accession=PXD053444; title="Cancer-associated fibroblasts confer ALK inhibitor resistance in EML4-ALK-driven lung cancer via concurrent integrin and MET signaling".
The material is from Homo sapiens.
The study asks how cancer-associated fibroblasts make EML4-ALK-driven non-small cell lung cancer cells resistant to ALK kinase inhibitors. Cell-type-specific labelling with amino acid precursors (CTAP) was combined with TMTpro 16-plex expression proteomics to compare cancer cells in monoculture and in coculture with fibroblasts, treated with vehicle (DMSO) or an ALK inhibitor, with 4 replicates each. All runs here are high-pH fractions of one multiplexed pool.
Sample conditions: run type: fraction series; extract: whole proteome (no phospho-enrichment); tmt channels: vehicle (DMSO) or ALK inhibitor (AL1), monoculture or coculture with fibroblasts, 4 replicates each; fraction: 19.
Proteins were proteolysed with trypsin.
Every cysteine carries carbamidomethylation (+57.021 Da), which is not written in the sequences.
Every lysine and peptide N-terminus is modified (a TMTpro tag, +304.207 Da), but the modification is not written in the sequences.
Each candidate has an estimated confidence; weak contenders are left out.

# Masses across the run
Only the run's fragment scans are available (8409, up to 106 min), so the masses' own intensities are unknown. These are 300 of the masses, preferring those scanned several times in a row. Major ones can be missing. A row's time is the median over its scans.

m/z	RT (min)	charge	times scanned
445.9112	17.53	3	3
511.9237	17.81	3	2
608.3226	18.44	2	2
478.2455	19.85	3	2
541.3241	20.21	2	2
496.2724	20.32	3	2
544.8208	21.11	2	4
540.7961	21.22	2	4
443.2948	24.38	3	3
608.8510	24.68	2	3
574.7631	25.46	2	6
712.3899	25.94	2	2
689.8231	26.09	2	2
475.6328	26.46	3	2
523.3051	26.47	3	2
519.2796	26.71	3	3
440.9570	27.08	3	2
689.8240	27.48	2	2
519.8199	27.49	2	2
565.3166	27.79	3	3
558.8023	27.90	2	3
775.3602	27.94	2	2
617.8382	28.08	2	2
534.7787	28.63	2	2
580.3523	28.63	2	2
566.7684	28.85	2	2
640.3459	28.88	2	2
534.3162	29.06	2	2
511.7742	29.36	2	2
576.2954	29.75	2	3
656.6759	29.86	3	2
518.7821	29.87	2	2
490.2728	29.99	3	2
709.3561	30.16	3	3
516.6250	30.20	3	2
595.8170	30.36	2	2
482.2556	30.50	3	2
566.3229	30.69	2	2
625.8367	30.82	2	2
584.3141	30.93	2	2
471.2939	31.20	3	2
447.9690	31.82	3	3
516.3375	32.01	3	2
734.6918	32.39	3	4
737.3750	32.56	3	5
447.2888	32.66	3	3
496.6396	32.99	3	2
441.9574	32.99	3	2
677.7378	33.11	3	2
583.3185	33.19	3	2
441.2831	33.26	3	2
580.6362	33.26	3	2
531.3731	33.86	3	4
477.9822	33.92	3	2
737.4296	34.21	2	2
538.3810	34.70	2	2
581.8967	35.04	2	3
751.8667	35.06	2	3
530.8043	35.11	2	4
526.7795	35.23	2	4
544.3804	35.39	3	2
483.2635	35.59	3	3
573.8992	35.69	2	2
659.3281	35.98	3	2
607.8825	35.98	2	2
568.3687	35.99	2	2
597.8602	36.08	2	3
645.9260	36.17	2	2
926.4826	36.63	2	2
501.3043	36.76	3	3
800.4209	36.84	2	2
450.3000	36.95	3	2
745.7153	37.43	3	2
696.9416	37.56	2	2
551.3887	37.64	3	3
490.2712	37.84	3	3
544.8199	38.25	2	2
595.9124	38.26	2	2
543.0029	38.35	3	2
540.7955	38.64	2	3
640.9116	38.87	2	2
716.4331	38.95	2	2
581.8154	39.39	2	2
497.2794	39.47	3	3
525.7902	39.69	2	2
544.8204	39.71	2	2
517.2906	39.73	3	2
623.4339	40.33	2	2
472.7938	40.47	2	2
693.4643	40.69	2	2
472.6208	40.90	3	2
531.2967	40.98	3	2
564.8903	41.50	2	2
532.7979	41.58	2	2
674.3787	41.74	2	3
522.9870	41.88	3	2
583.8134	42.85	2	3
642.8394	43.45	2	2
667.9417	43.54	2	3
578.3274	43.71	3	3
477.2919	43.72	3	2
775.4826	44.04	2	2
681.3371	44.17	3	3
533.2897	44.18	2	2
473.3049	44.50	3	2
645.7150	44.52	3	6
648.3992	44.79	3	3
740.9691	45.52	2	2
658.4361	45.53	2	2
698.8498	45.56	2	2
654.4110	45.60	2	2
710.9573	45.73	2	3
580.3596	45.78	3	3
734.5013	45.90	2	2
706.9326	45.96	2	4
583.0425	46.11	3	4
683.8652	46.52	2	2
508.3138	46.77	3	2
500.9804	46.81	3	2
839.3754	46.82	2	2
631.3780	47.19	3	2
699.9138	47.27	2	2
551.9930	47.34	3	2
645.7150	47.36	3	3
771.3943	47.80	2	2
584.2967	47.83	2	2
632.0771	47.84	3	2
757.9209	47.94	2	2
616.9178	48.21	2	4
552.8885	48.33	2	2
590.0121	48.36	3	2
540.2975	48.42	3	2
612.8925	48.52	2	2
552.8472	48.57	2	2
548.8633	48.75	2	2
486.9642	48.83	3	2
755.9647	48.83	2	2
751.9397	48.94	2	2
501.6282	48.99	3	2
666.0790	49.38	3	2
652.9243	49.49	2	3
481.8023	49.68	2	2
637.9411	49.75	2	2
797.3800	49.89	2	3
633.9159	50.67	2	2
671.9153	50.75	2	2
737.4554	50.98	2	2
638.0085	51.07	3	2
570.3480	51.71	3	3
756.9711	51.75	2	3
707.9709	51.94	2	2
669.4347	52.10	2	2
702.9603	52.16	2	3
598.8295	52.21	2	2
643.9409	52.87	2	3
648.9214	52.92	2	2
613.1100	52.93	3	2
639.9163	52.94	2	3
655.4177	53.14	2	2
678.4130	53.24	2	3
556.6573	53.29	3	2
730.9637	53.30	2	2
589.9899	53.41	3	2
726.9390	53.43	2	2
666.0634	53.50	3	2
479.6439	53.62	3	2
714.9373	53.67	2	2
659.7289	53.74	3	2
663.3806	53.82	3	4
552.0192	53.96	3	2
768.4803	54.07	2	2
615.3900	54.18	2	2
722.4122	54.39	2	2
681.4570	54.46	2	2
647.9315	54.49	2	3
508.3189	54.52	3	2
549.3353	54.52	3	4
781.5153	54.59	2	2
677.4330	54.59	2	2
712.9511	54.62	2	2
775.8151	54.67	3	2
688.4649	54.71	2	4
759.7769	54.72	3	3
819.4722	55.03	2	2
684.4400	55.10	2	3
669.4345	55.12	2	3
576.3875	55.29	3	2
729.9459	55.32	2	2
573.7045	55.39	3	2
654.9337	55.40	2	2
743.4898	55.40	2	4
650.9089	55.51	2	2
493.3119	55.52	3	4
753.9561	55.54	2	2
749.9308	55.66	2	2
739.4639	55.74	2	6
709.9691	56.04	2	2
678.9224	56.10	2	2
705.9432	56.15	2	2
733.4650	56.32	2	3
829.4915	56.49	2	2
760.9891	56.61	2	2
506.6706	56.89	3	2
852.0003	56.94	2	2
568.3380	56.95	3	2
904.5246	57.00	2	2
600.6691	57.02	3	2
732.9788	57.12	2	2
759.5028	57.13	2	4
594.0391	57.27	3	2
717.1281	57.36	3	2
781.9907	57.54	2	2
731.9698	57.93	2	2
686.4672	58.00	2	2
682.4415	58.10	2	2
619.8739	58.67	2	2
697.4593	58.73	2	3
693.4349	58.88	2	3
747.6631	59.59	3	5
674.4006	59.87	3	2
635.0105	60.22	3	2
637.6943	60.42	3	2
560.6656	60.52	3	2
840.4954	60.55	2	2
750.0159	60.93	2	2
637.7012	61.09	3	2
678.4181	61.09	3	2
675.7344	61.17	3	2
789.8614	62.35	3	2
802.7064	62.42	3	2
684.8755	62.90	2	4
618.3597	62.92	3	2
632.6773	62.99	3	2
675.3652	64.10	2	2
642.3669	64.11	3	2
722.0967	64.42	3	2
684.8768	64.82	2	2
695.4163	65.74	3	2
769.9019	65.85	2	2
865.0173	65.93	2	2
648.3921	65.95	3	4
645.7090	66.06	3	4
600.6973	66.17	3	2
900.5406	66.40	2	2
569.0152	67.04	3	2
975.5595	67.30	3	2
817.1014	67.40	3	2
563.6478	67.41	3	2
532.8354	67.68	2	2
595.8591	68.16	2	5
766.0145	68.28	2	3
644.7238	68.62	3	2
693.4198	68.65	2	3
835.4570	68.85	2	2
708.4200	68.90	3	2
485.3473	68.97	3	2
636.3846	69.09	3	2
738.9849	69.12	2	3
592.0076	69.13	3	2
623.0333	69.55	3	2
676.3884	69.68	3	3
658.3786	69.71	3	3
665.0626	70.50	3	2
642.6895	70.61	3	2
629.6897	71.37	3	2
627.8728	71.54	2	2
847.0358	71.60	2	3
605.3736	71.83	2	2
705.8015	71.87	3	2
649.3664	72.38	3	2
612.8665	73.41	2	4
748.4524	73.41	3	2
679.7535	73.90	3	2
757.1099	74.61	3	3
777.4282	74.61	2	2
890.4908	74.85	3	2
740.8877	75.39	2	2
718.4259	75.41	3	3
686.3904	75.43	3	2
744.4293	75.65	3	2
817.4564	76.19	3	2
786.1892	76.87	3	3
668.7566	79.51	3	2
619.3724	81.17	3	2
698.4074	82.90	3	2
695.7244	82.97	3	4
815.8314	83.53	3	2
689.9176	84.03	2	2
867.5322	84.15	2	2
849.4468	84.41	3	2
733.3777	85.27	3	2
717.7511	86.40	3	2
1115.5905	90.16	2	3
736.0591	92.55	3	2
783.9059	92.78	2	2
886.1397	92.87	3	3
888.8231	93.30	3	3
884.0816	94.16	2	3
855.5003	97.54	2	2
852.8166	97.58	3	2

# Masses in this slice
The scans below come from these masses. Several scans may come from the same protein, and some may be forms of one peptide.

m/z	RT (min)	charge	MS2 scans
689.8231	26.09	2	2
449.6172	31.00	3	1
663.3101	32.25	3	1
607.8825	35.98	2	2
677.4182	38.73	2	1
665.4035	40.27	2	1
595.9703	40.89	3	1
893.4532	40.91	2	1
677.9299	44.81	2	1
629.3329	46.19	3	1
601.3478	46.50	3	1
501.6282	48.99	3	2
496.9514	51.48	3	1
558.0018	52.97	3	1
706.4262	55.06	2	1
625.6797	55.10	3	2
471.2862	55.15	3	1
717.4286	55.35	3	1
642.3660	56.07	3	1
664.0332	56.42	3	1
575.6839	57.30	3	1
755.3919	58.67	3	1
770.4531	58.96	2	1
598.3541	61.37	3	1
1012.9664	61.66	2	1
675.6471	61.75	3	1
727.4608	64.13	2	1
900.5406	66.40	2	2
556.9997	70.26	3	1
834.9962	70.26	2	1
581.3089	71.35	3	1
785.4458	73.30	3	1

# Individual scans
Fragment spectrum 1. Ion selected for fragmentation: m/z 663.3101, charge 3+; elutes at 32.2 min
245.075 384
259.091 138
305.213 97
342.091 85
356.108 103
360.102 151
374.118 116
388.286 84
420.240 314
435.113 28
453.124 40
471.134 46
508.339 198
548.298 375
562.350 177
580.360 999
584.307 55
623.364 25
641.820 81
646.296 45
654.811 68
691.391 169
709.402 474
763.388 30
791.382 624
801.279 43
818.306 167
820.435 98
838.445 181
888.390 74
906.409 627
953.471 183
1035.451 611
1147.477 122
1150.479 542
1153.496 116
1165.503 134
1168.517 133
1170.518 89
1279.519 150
Interpretation: DQDQDEDEEEK
Estimated probability: 99%
Fragment assignments: 245.075: DE internal | 259.091: EE internal | 305.213: tag ion | 342.091: DED-H2O internal | 356.108: EDE-H2O internal | 360.102: DED internal | 374.118: EDE internal | 420.240: b1 | 548.298: b2 | 562.350: y2-H2O | 580.360: y2 | 646.296: b3-NH3 | 691.391: y3-H2O | 709.402: y3 | 763.388: a4 | 791.382: b4 | 820.435: y4-H2O | 838.445: y4 | 906.409: b5 | 953.471: y5 | 1035.451: b6 | 1150.479: b7 | 1279.519: b8

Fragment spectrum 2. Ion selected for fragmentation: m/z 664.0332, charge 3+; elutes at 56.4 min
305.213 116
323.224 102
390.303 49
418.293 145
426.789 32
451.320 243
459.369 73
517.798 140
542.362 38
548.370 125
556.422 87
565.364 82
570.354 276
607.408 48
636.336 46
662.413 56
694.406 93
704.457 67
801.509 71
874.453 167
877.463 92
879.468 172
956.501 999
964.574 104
Interpretation: LFEFDTRDNPK
Estimated probability: 99%
Fragment assignments: 305.213: tag ion | 390.303: a1 | 418.293: b1 | 451.320: y1 | 517.798: y6++ | 548.370: y2 | 565.364: b2 | 662.413: y3 | 694.406: b3 | 956.501: b5

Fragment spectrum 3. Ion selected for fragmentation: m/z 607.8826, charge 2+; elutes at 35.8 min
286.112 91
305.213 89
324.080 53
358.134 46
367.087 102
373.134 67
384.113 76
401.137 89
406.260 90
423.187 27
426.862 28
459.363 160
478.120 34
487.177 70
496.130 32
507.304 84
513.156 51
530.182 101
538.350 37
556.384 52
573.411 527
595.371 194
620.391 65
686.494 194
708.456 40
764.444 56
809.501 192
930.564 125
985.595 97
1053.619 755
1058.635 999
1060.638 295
Interpretation: none found

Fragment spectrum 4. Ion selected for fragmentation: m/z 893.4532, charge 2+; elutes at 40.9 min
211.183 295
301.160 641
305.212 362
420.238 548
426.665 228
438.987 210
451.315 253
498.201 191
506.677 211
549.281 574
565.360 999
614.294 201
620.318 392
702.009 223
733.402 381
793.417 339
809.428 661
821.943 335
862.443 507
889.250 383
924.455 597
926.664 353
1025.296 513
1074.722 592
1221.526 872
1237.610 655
Interpretation: DEALEDEDNK
Estimated probability: 99%
Fragment assignments: 305.212: tag ion | 420.238: b1 | 451.315: y1 | 549.281: b2 | 565.360: y2 | 620.318: b3 | 733.402: b4 | 809.428: y4 | 862.443: b5 | 924.455: y5 | 1237.610: y8

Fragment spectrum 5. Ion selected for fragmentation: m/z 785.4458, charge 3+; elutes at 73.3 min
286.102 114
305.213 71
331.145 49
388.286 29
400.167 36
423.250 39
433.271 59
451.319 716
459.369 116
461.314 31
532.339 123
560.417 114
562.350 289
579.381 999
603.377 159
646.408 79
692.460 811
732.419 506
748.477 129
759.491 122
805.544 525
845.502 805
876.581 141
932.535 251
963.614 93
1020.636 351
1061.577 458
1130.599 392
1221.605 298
Interpretation: QVAELSECIGSALIQK
Estimated probability: 99%
Fragment assignments: 305.213: tag ion | 331.145: CIG internal | 433.271: b1 | 451.319: y1 | 532.339: b2 | 562.350: y2-NH3 | 579.381: y2 | 603.377: b3 | 692.460: y3 | 732.419: b4 | 805.544: y4 | 845.502: b5 | 876.581: y5 | 932.535: b6 | 963.614: y6 | 1020.636: y7 | 1061.577: b7 | 1221.605: b8

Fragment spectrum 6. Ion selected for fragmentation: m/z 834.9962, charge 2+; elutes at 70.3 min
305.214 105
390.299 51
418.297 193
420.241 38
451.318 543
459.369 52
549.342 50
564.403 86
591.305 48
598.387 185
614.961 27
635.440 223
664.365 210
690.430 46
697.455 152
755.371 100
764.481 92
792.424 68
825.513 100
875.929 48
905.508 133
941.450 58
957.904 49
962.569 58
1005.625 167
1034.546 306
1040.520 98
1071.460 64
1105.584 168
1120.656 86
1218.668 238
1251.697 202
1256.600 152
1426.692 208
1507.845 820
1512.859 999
Interpretation: LMDQLEALK
Estimated probability: 99%
Fragment assignments: 305.214: tag ion | 390.299: a1 | 418.297: b1 | 451.318: y1 | 549.342: b2 | 564.403: y2 | 635.440: y3 | 664.365: b3 | 764.481: y4 | 792.424: b4 | 905.508: b5 | 1005.625: y6 | 1034.546: b6 | 1105.584: b7 | 1120.656: y7 | 1218.668: b8 | 1251.697: y8

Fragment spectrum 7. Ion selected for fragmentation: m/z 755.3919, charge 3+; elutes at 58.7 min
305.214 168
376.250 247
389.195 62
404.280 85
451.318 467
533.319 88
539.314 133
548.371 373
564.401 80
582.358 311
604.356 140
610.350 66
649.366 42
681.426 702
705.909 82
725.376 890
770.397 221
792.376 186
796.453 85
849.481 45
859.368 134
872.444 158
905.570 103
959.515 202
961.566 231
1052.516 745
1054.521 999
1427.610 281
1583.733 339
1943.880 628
Interpretation: AYADFYRNYDVMK
Estimated probability: 99%
Fragment assignments: 305.214: tag ion | 376.250: b1 | 451.318: y1 | 539.314: b2 | 582.358: y2 | 610.350: b3 | 681.426: y3 | 725.376: b4 | 770.397: y9++ | 792.376: b10++ | 796.453: y4 | 872.444: b5 | 959.515: y5 | 1583.733: b10

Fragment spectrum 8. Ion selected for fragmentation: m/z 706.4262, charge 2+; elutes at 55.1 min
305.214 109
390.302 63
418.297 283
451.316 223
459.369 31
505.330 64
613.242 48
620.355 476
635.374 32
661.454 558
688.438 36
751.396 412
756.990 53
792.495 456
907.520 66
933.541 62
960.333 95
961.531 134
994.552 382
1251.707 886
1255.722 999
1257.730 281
Interpretation: LSDMPLK
Estimated probability: 99%
Fragment assignments: 305.214: tag ion | 390.302: a1 | 418.297: b1 | 451.316: y1 | 505.330: b2 | 620.355: b3 | 661.454: y3 | 751.396: b4 | 792.495: y4 | 907.520: y5 | 933.541: a6 | 961.531: b6 | 994.552: y6

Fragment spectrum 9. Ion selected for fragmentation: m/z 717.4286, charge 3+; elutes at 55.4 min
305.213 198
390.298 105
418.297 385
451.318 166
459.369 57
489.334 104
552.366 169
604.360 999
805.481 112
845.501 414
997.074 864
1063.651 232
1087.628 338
Interpretation: LADIQIEQLNRTK
Estimated probability: 99%
Fragment assignments: 305.213: tag ion | 390.298: a1 | 418.297: b1 | 451.318: y1 | 489.334: b2 | 552.366: y2 | 604.360: b3 | 805.481: y4-NH3 | 845.501: b5 | 1063.651: y6 | 1087.628: b7

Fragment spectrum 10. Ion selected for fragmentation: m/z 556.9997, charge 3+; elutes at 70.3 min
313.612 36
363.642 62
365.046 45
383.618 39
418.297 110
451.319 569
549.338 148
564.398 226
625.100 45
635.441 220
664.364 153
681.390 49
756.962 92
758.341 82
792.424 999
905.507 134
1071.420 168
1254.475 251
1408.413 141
Same neutral mass as scan 6, in a different charge state and at about the same time. Shared peaks include scan 6's b1, b2, b3, b4, b5, y1, y2 and y3.
Interpretation: LMDQLEALK
Estimated probability: 99%
Fragment assignments: 418.297: b1 | 451.319: y1 | 549.338: b2 | 564.398: y2 | 635.441: y3 | 664.364: b3 | 792.424: b4 | 905.507: b5

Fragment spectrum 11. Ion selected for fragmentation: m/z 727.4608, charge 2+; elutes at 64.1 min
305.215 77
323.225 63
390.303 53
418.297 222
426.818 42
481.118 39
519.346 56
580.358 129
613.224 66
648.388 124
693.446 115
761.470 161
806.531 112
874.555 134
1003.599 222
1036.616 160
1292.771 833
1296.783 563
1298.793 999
Interpretation: LTELLEK
Estimated probability: 99%
Fragment assignments: 305.215: tag ion | 390.303: a1 | 418.297: b1 | 519.346: b2 | 580.358: y2 | 648.388: b3 | 693.446: y3 | 761.470: b4 | 806.531: y4 | 874.555: b5 | 1003.599: b6 | 1036.616: y6

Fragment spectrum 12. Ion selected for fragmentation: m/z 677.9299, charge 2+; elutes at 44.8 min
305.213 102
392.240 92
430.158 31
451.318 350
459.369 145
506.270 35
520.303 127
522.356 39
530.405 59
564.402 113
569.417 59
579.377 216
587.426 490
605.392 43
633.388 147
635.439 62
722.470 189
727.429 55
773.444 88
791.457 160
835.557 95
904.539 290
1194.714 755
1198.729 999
Interpretation: SGAISAIK
Estimated probability: 99%
Fragment assignments: 305.213: tag ion | 451.318: y1 | 520.303: b3 | 564.402: y2 | 605.392: a4 | 633.388: b4 | 635.439: y3 | 722.470: y4 | 773.444: b6-H2O | 791.457: b6 | 835.557: y5 | 904.539: b7

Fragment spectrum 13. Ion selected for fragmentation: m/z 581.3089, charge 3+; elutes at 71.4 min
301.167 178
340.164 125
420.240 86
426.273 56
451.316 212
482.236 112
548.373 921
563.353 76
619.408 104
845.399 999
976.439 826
Interpretation: DYFDMFAPK
Estimated probability: 99%
Fragment assignments: 420.240: b1 | 451.316: y1 | 548.373: y2 | 619.408: y3 | 845.399: b4 | 976.439: b5

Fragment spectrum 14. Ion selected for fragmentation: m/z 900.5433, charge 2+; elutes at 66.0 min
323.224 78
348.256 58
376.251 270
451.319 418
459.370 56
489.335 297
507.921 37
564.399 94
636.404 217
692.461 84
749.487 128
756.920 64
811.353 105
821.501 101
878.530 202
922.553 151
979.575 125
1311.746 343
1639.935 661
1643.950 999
Interpretation: ALFLETEQLK
Estimated probability: 99%
Fragment assignments: 348.256: a1 | 376.251: b1 | 451.319: y1 | 489.335: b2 | 564.399: y2 | 636.404: b3 | 692.461: y3 | 749.487: b4 | 821.501: y4 | 878.530: b5 | 922.553: y5 | 979.575: b6 | 1311.746: y8

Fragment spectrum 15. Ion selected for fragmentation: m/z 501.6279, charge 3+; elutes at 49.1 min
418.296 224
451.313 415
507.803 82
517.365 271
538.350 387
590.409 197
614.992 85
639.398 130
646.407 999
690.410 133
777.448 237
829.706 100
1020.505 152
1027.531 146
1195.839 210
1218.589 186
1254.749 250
Interpretation: IVEMSTSK
Estimated probability: 99%
Fragment assignments: 418.296: b1 | 451.313: y1 | 517.365: b2 | 538.350: y2 | 639.398: y3 | 646.407: b3 | 777.448: b4

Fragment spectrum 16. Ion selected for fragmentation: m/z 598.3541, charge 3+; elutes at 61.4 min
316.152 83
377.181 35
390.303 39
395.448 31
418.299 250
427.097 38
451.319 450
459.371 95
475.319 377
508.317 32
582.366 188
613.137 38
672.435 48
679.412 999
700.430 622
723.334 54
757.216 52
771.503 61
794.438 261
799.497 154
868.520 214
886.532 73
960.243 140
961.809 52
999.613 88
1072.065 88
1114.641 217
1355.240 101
Interpretation: LGPQVSLDPMK
Estimated probability: 99%
Fragment assignments: 316.152: SLD internal | 390.303: a1 | 418.299: b1 | 451.319: y1 | 475.319: b2 | 582.366: y2 | 672.435: a4 | 679.412: y3 | 700.430: b4 | 771.503: a5 | 794.438: y4 | 799.497: b5 | 868.520: b6-H2O | 886.532: b6 | 999.613: b7 | 1114.641: b8

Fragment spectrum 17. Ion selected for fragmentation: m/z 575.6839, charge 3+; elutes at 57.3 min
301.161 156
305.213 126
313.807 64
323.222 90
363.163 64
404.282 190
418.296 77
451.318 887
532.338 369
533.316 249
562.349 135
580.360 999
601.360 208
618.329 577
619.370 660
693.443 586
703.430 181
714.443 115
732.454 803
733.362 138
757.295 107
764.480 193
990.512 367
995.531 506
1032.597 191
Interpretation: VQSLQTALEK
Estimated probability: 99%
Fragment assignments: 305.213: tag ion | 404.282: b1 | 451.318: y1 | 532.338: b2 | 562.349: y2-H2O | 580.360: y2 | 601.360: b3-H2O | 619.370: b3 | 693.443: y3 | 714.443: b4-H2O | 732.454: b4 | 764.480: y4 | 1032.597: b7

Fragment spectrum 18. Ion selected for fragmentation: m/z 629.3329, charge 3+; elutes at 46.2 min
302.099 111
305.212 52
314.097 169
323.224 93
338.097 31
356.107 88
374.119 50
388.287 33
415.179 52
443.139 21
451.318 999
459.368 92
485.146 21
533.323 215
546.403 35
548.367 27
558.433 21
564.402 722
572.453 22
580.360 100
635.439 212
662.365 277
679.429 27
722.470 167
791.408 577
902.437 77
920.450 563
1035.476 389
Interpretation: VEEEEDESALK
Estimated probability: 99%
Fragment assignments: 305.212: tag ion | 356.107: EED-H2O internal | 374.119: EED internal | 451.318: y1 | 533.323: b2 | 564.402: y2 | 635.439: y3 | 662.365: b3 | 722.470: y4 | 791.408: b4 | 902.437: b5-H2O | 920.450: b5 | 1035.476: b6

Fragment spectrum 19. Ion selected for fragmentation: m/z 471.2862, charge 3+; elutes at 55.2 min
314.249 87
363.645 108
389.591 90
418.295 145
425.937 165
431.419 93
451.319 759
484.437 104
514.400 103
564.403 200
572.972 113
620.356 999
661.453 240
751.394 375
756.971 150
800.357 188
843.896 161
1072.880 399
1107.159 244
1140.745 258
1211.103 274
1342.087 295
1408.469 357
Same neutral mass as scan 8, at another charge and at about the same time. The peaks in common include that scan's b1, b3, b4, y1 and y3.
Interpretation: LSDMPLK
Estimated probability: 98%
Fragment assignments: 418.295: b1 | 451.319: y1 | 564.403: y2 | 620.356: b3 | 661.453: y3 | 751.394: b4

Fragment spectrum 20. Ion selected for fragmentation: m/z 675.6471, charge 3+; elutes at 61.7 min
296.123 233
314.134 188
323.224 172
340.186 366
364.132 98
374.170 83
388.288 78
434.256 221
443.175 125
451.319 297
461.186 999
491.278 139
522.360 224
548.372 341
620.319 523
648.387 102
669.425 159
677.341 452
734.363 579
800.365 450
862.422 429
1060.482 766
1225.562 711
Interpretation: EGEGGQESFPELPSEE
Estimated probability: 99%
Fragment assignments: 296.123: PSE-H2O internal | 314.134: PSE internal | 340.186: PEL internal | 364.132: y3 | 374.170: FPE internal | 434.256: b1 | 443.175: y4-H2O | 461.186: y4 | 491.278: b2 | 620.319: b3 | 677.341: b4 | 734.363: b5 | 800.365: y7 | 862.422: b6 | 1060.482: b8-H2O | 1225.562: b9

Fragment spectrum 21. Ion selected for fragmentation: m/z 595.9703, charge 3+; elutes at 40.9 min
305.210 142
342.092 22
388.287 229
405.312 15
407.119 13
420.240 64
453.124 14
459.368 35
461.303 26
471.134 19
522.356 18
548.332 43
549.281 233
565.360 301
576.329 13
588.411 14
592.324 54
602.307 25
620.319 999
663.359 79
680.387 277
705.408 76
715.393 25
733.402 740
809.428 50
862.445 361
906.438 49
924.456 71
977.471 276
The same neutral mass as scan 4, in a different charge state and at about the same time. Shared peaks include scan 4's b1, b2, b3, b4, b5, y2, y4 and y5.
Interpretation: DEALEDEDNK
Estimated probability: 99%
Fragment assignments: 420.240: b1 | 548.332: y2-NH3 | 549.281: b2 | 565.360: y2 | 592.324: a3 | 602.307: b3-H2O | 620.319: b3 | 663.359: y3-NH3 | 680.387: y3 | 705.408: a4 | 715.393: b4-H2O | 733.402: b4 | 809.428: y4 | 862.445: b5 | 906.438: y5-H2O | 924.456: y5 | 977.471: b6

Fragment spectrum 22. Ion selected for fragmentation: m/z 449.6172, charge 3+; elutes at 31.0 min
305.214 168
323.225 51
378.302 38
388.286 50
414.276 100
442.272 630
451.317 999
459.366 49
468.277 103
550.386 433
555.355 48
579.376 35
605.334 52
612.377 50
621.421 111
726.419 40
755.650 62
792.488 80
Interpretation: HLGNAVK
Estimated probability: 99%
Fragment assignments: 305.214: tag ion | 414.276: a1 | 442.272: b1 | 451.317: y1 | 550.386: y2 | 555.355: b2 | 612.377: b3 | 621.421: y3 | 726.419: b4 | 792.488: y5

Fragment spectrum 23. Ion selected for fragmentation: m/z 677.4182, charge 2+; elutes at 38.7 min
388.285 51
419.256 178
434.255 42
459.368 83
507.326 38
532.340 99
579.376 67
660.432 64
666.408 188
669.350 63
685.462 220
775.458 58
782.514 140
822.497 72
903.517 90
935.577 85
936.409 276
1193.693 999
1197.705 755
Interpretation: NLGVSQK
Estimated probability: 99%
Fragment assignments: 419.256: b1 | 532.340: b2 | 579.376: y2 | 666.408: y3 | 775.458: b5 | 822.497: y5 | 903.517: b6 | 935.577: y6

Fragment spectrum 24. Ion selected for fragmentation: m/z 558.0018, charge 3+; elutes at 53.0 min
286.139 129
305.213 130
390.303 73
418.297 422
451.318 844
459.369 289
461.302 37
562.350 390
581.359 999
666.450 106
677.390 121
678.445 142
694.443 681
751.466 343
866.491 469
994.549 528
Interpretation: IYIGDQVQK
Estimated probability: 99%
Fragment assignments: 286.139: IGD internal | 305.213: tag ion | 390.303: a1 | 418.297: b1 | 451.318: y1 | 562.350: y2-NH3 | 581.359: b2 | 666.450: a3 | 678.445: y3 | 694.443: b3 | 751.466: b4 | 866.491: b5 | 994.549: b6

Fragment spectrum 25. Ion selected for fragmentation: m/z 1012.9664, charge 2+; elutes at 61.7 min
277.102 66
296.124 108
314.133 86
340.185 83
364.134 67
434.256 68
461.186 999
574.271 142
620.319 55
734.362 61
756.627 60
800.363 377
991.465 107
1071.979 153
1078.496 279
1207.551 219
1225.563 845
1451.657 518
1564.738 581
Same neutral mass as scan 20, in a different charge state and at about the same time. Recurring here: that scan's b1, b3, b5, b9, y3, y4 and y7.
Interpretation: EGEGGQESFPELPSEE
Estimated probability: 99%
Fragment assignments: 277.102: y2 | 296.124: PSE-H2O internal | 314.133: PSE internal | 340.185: PEL internal | 364.134: y3 | 434.256: b1 | 461.186: y4 | 574.271: y5 | 620.319: b3 | 734.362: b5 | 800.363: y7 | 991.465: b7 | 1078.496: b8 | 1207.551: b9-H2O | 1225.563: b9 | 1451.657: b11 | 1564.738: b12

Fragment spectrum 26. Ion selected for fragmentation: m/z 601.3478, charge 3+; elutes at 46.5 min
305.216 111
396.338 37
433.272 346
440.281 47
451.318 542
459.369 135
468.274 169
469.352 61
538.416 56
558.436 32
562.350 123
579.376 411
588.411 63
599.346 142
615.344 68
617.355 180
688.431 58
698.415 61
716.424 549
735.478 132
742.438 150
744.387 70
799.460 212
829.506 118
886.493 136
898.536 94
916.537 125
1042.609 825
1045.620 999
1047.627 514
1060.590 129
Interpretation: QPSVLSSGYQK
Estimated probability: 99%
Fragment assignments: 305.216: tag ion | 433.272: b1 | 451.318: y1 | 562.350: y2-NH3 | 579.376: y2 | 599.346: b3-H2O | 617.355: b3 | 688.431: a4 | 698.415: b4-H2O | 716.424: b4 | 742.438: y3 | 799.460: y4 | 829.506: b5 | 886.493: y5 | 898.536: b6-H2O | 916.537: b6 | 1060.590: b8

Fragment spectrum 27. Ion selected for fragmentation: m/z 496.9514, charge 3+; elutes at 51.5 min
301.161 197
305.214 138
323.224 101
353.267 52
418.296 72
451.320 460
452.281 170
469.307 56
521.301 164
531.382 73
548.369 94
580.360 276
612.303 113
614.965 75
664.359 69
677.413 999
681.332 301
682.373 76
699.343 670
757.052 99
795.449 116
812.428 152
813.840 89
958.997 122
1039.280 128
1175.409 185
Interpretation: FCSLPEK
Estimated probability: 99%
Fragment assignments: 305.214: tag ion | 451.320: y1 | 452.281: b1 | 580.360: y2 | 677.413: y3 | 681.332: b3-H2O | 699.343: b3 | 812.428: b4

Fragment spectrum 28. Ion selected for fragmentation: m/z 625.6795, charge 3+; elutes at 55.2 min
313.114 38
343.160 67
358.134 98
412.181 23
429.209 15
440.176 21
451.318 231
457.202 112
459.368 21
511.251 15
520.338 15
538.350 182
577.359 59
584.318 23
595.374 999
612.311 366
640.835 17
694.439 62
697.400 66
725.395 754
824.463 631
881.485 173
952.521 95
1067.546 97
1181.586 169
Interpretation: CFIVGADNVGSK
Estimated probability: 99%
Fragment assignments: 343.160: VGAD internal | 358.134: GADN internal | 451.318: y1 | 520.338: y2-H2O | 538.350: y2 | 577.359: y3-H2O | 584.318: a2 | 595.374: y3 | 612.311: b2 | 694.439: y4 | 697.400: a3 | 725.395: b3 | 824.463: b4 | 881.485: b5 | 952.521: b6 | 1067.546: b7 | 1181.586: b8

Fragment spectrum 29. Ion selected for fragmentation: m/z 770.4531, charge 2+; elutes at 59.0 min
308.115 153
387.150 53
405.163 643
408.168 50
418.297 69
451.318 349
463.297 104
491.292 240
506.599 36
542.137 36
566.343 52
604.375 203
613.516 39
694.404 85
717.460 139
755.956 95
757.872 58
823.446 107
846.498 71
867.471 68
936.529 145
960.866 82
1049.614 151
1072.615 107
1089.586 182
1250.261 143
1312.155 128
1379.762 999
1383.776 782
Interpretation: WLIEQDK
Estimated probability: 99%
Fragment assignments: 451.318: y1 | 463.297: a1 | 491.292: b1 | 566.343: y2 | 604.375: b2 | 694.404: y3 | 717.460: b3 | 823.446: y4 | 846.498: b4 | 936.529: y5 | 1049.614: y6 | 1089.586: b6

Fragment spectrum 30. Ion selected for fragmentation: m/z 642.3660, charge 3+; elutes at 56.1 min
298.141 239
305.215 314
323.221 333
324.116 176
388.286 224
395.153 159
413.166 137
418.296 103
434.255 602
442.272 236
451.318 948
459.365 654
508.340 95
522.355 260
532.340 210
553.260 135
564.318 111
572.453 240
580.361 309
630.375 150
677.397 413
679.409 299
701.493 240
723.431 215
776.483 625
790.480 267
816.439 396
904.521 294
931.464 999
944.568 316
Interpretation: unidentified

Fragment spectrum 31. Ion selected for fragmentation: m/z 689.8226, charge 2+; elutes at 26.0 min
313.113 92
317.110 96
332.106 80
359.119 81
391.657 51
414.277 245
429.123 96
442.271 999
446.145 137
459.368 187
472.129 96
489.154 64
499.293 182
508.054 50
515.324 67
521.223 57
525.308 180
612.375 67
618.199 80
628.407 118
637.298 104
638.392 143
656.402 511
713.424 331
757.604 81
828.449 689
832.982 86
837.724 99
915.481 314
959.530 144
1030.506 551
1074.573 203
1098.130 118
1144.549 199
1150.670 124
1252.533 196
Interpretation: HTLGDSDNES
Estimated probability: 99%
Fragment assignments: 317.110: SDN internal | 332.106: y3-NH3 | 359.119: DNE internal | 414.277: a1 | 442.271: b1 | 446.145: y4-H2O | 515.324: a2 | 525.308: b2-H2O | 628.407: a3 | 637.298: b9++ | 638.392: b3-H2O | 656.402: b3 | 713.424: b4 | 828.449: b5 | 915.481: b6 | 1030.506: b7 | 1144.549: b8

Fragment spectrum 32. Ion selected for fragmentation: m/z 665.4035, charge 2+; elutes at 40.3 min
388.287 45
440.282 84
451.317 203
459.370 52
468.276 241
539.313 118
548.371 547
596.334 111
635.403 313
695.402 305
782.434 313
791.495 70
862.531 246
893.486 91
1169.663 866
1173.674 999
Interpretation: YAGVSPK
Estimated probability: 99%
Fragment assignments: 440.282: a1 | 451.317: y1 | 468.276: b1 | 539.313: b2 | 548.371: y2 | 596.334: b3 | 635.403: y3 | 695.402: b4 | 782.434: b5 | 791.495: y5 | 862.531: y6

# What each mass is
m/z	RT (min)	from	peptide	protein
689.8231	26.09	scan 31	HTLGDSDNES	FTH1
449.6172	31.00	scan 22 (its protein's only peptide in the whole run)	HLGNAVK	TRMT1L (rests on one peptide)
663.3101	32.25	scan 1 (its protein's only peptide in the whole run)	DQDQDEDEEEK	GTF2F1 (rests on one peptide)
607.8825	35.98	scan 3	unlabelled	-
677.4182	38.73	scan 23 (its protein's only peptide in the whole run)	NLGVSQK	OSBPL3 (rests on one peptide)
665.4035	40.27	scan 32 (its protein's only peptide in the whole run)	YAGVSPK	ADAMTS1 (rests on one peptide)
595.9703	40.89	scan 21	DEALEDEDNK	EIF2S2
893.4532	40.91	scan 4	DEALEDEDNK	EIF2S2
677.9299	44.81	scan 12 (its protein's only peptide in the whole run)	SGAISAIK	NELFE (rests on one peptide)
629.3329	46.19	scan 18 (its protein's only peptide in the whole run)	VEEEEDESALK	MCM6 (rests on one peptide)
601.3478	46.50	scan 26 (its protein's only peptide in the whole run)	QPSVLSSGYQK	TOR1AIP1 (rests on one peptide)
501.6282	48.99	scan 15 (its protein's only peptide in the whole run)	IVEMSTSK	EIF5A (or a close relative) (rests on one peptide)
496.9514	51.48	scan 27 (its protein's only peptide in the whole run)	FCSLPEK	TPP2 (rests on one peptide)
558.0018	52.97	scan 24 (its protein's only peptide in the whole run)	IYIGDQVQK	XPO7 (rests on one peptide)
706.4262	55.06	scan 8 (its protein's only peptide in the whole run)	LSDMPLK	UGGT1 (rests on one peptide)
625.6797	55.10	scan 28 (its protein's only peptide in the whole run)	CFIVGADNVGSK	RPLP0P6 (or a close relative) (rests on one peptide)
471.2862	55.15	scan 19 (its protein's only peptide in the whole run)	LSDMPLK	UGGT1 (rests on one peptide)
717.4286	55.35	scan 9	LADIQIEQLNRTK	PFDN1
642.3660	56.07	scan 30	unlabelled	-
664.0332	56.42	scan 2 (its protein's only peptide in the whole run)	LFEFDTRDNPK	WDR45 (rests on one peptide)
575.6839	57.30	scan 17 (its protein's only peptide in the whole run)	VQSLQTALEK	CUX1 (rests on one peptide)
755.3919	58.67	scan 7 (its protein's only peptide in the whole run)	AYADFYRNYDVMK	COX6C (rests on one peptide)
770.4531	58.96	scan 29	WLIEQDK	PUM3
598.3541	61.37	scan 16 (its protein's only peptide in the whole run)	LGPQVSLDPMK	LOXL2 (rests on one peptide)
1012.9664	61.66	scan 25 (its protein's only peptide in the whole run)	EGEGGQESFPELPSEE	NIBAN1 (rests on one peptide)
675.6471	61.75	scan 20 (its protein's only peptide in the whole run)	EGEGGQESFPELPSEE	NIBAN1 (rests on one peptide)
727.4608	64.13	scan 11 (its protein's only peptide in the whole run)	LTELLEK	DNAJC13 (rests on one peptide)
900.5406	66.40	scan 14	ALFLETEQLK	ALCAM
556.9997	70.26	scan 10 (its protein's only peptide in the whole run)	LMDQLEALK	VTA1 (rests on one peptide)
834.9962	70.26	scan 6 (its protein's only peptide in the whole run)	LMDQLEALK	VTA1 (rests on one peptide)
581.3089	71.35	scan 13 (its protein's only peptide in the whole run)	DYFDMFAPK	PXN (rests on one peptide)
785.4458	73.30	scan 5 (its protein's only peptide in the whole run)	QVAELSECIGSALIQK	ACSL1 (rests on one peptide)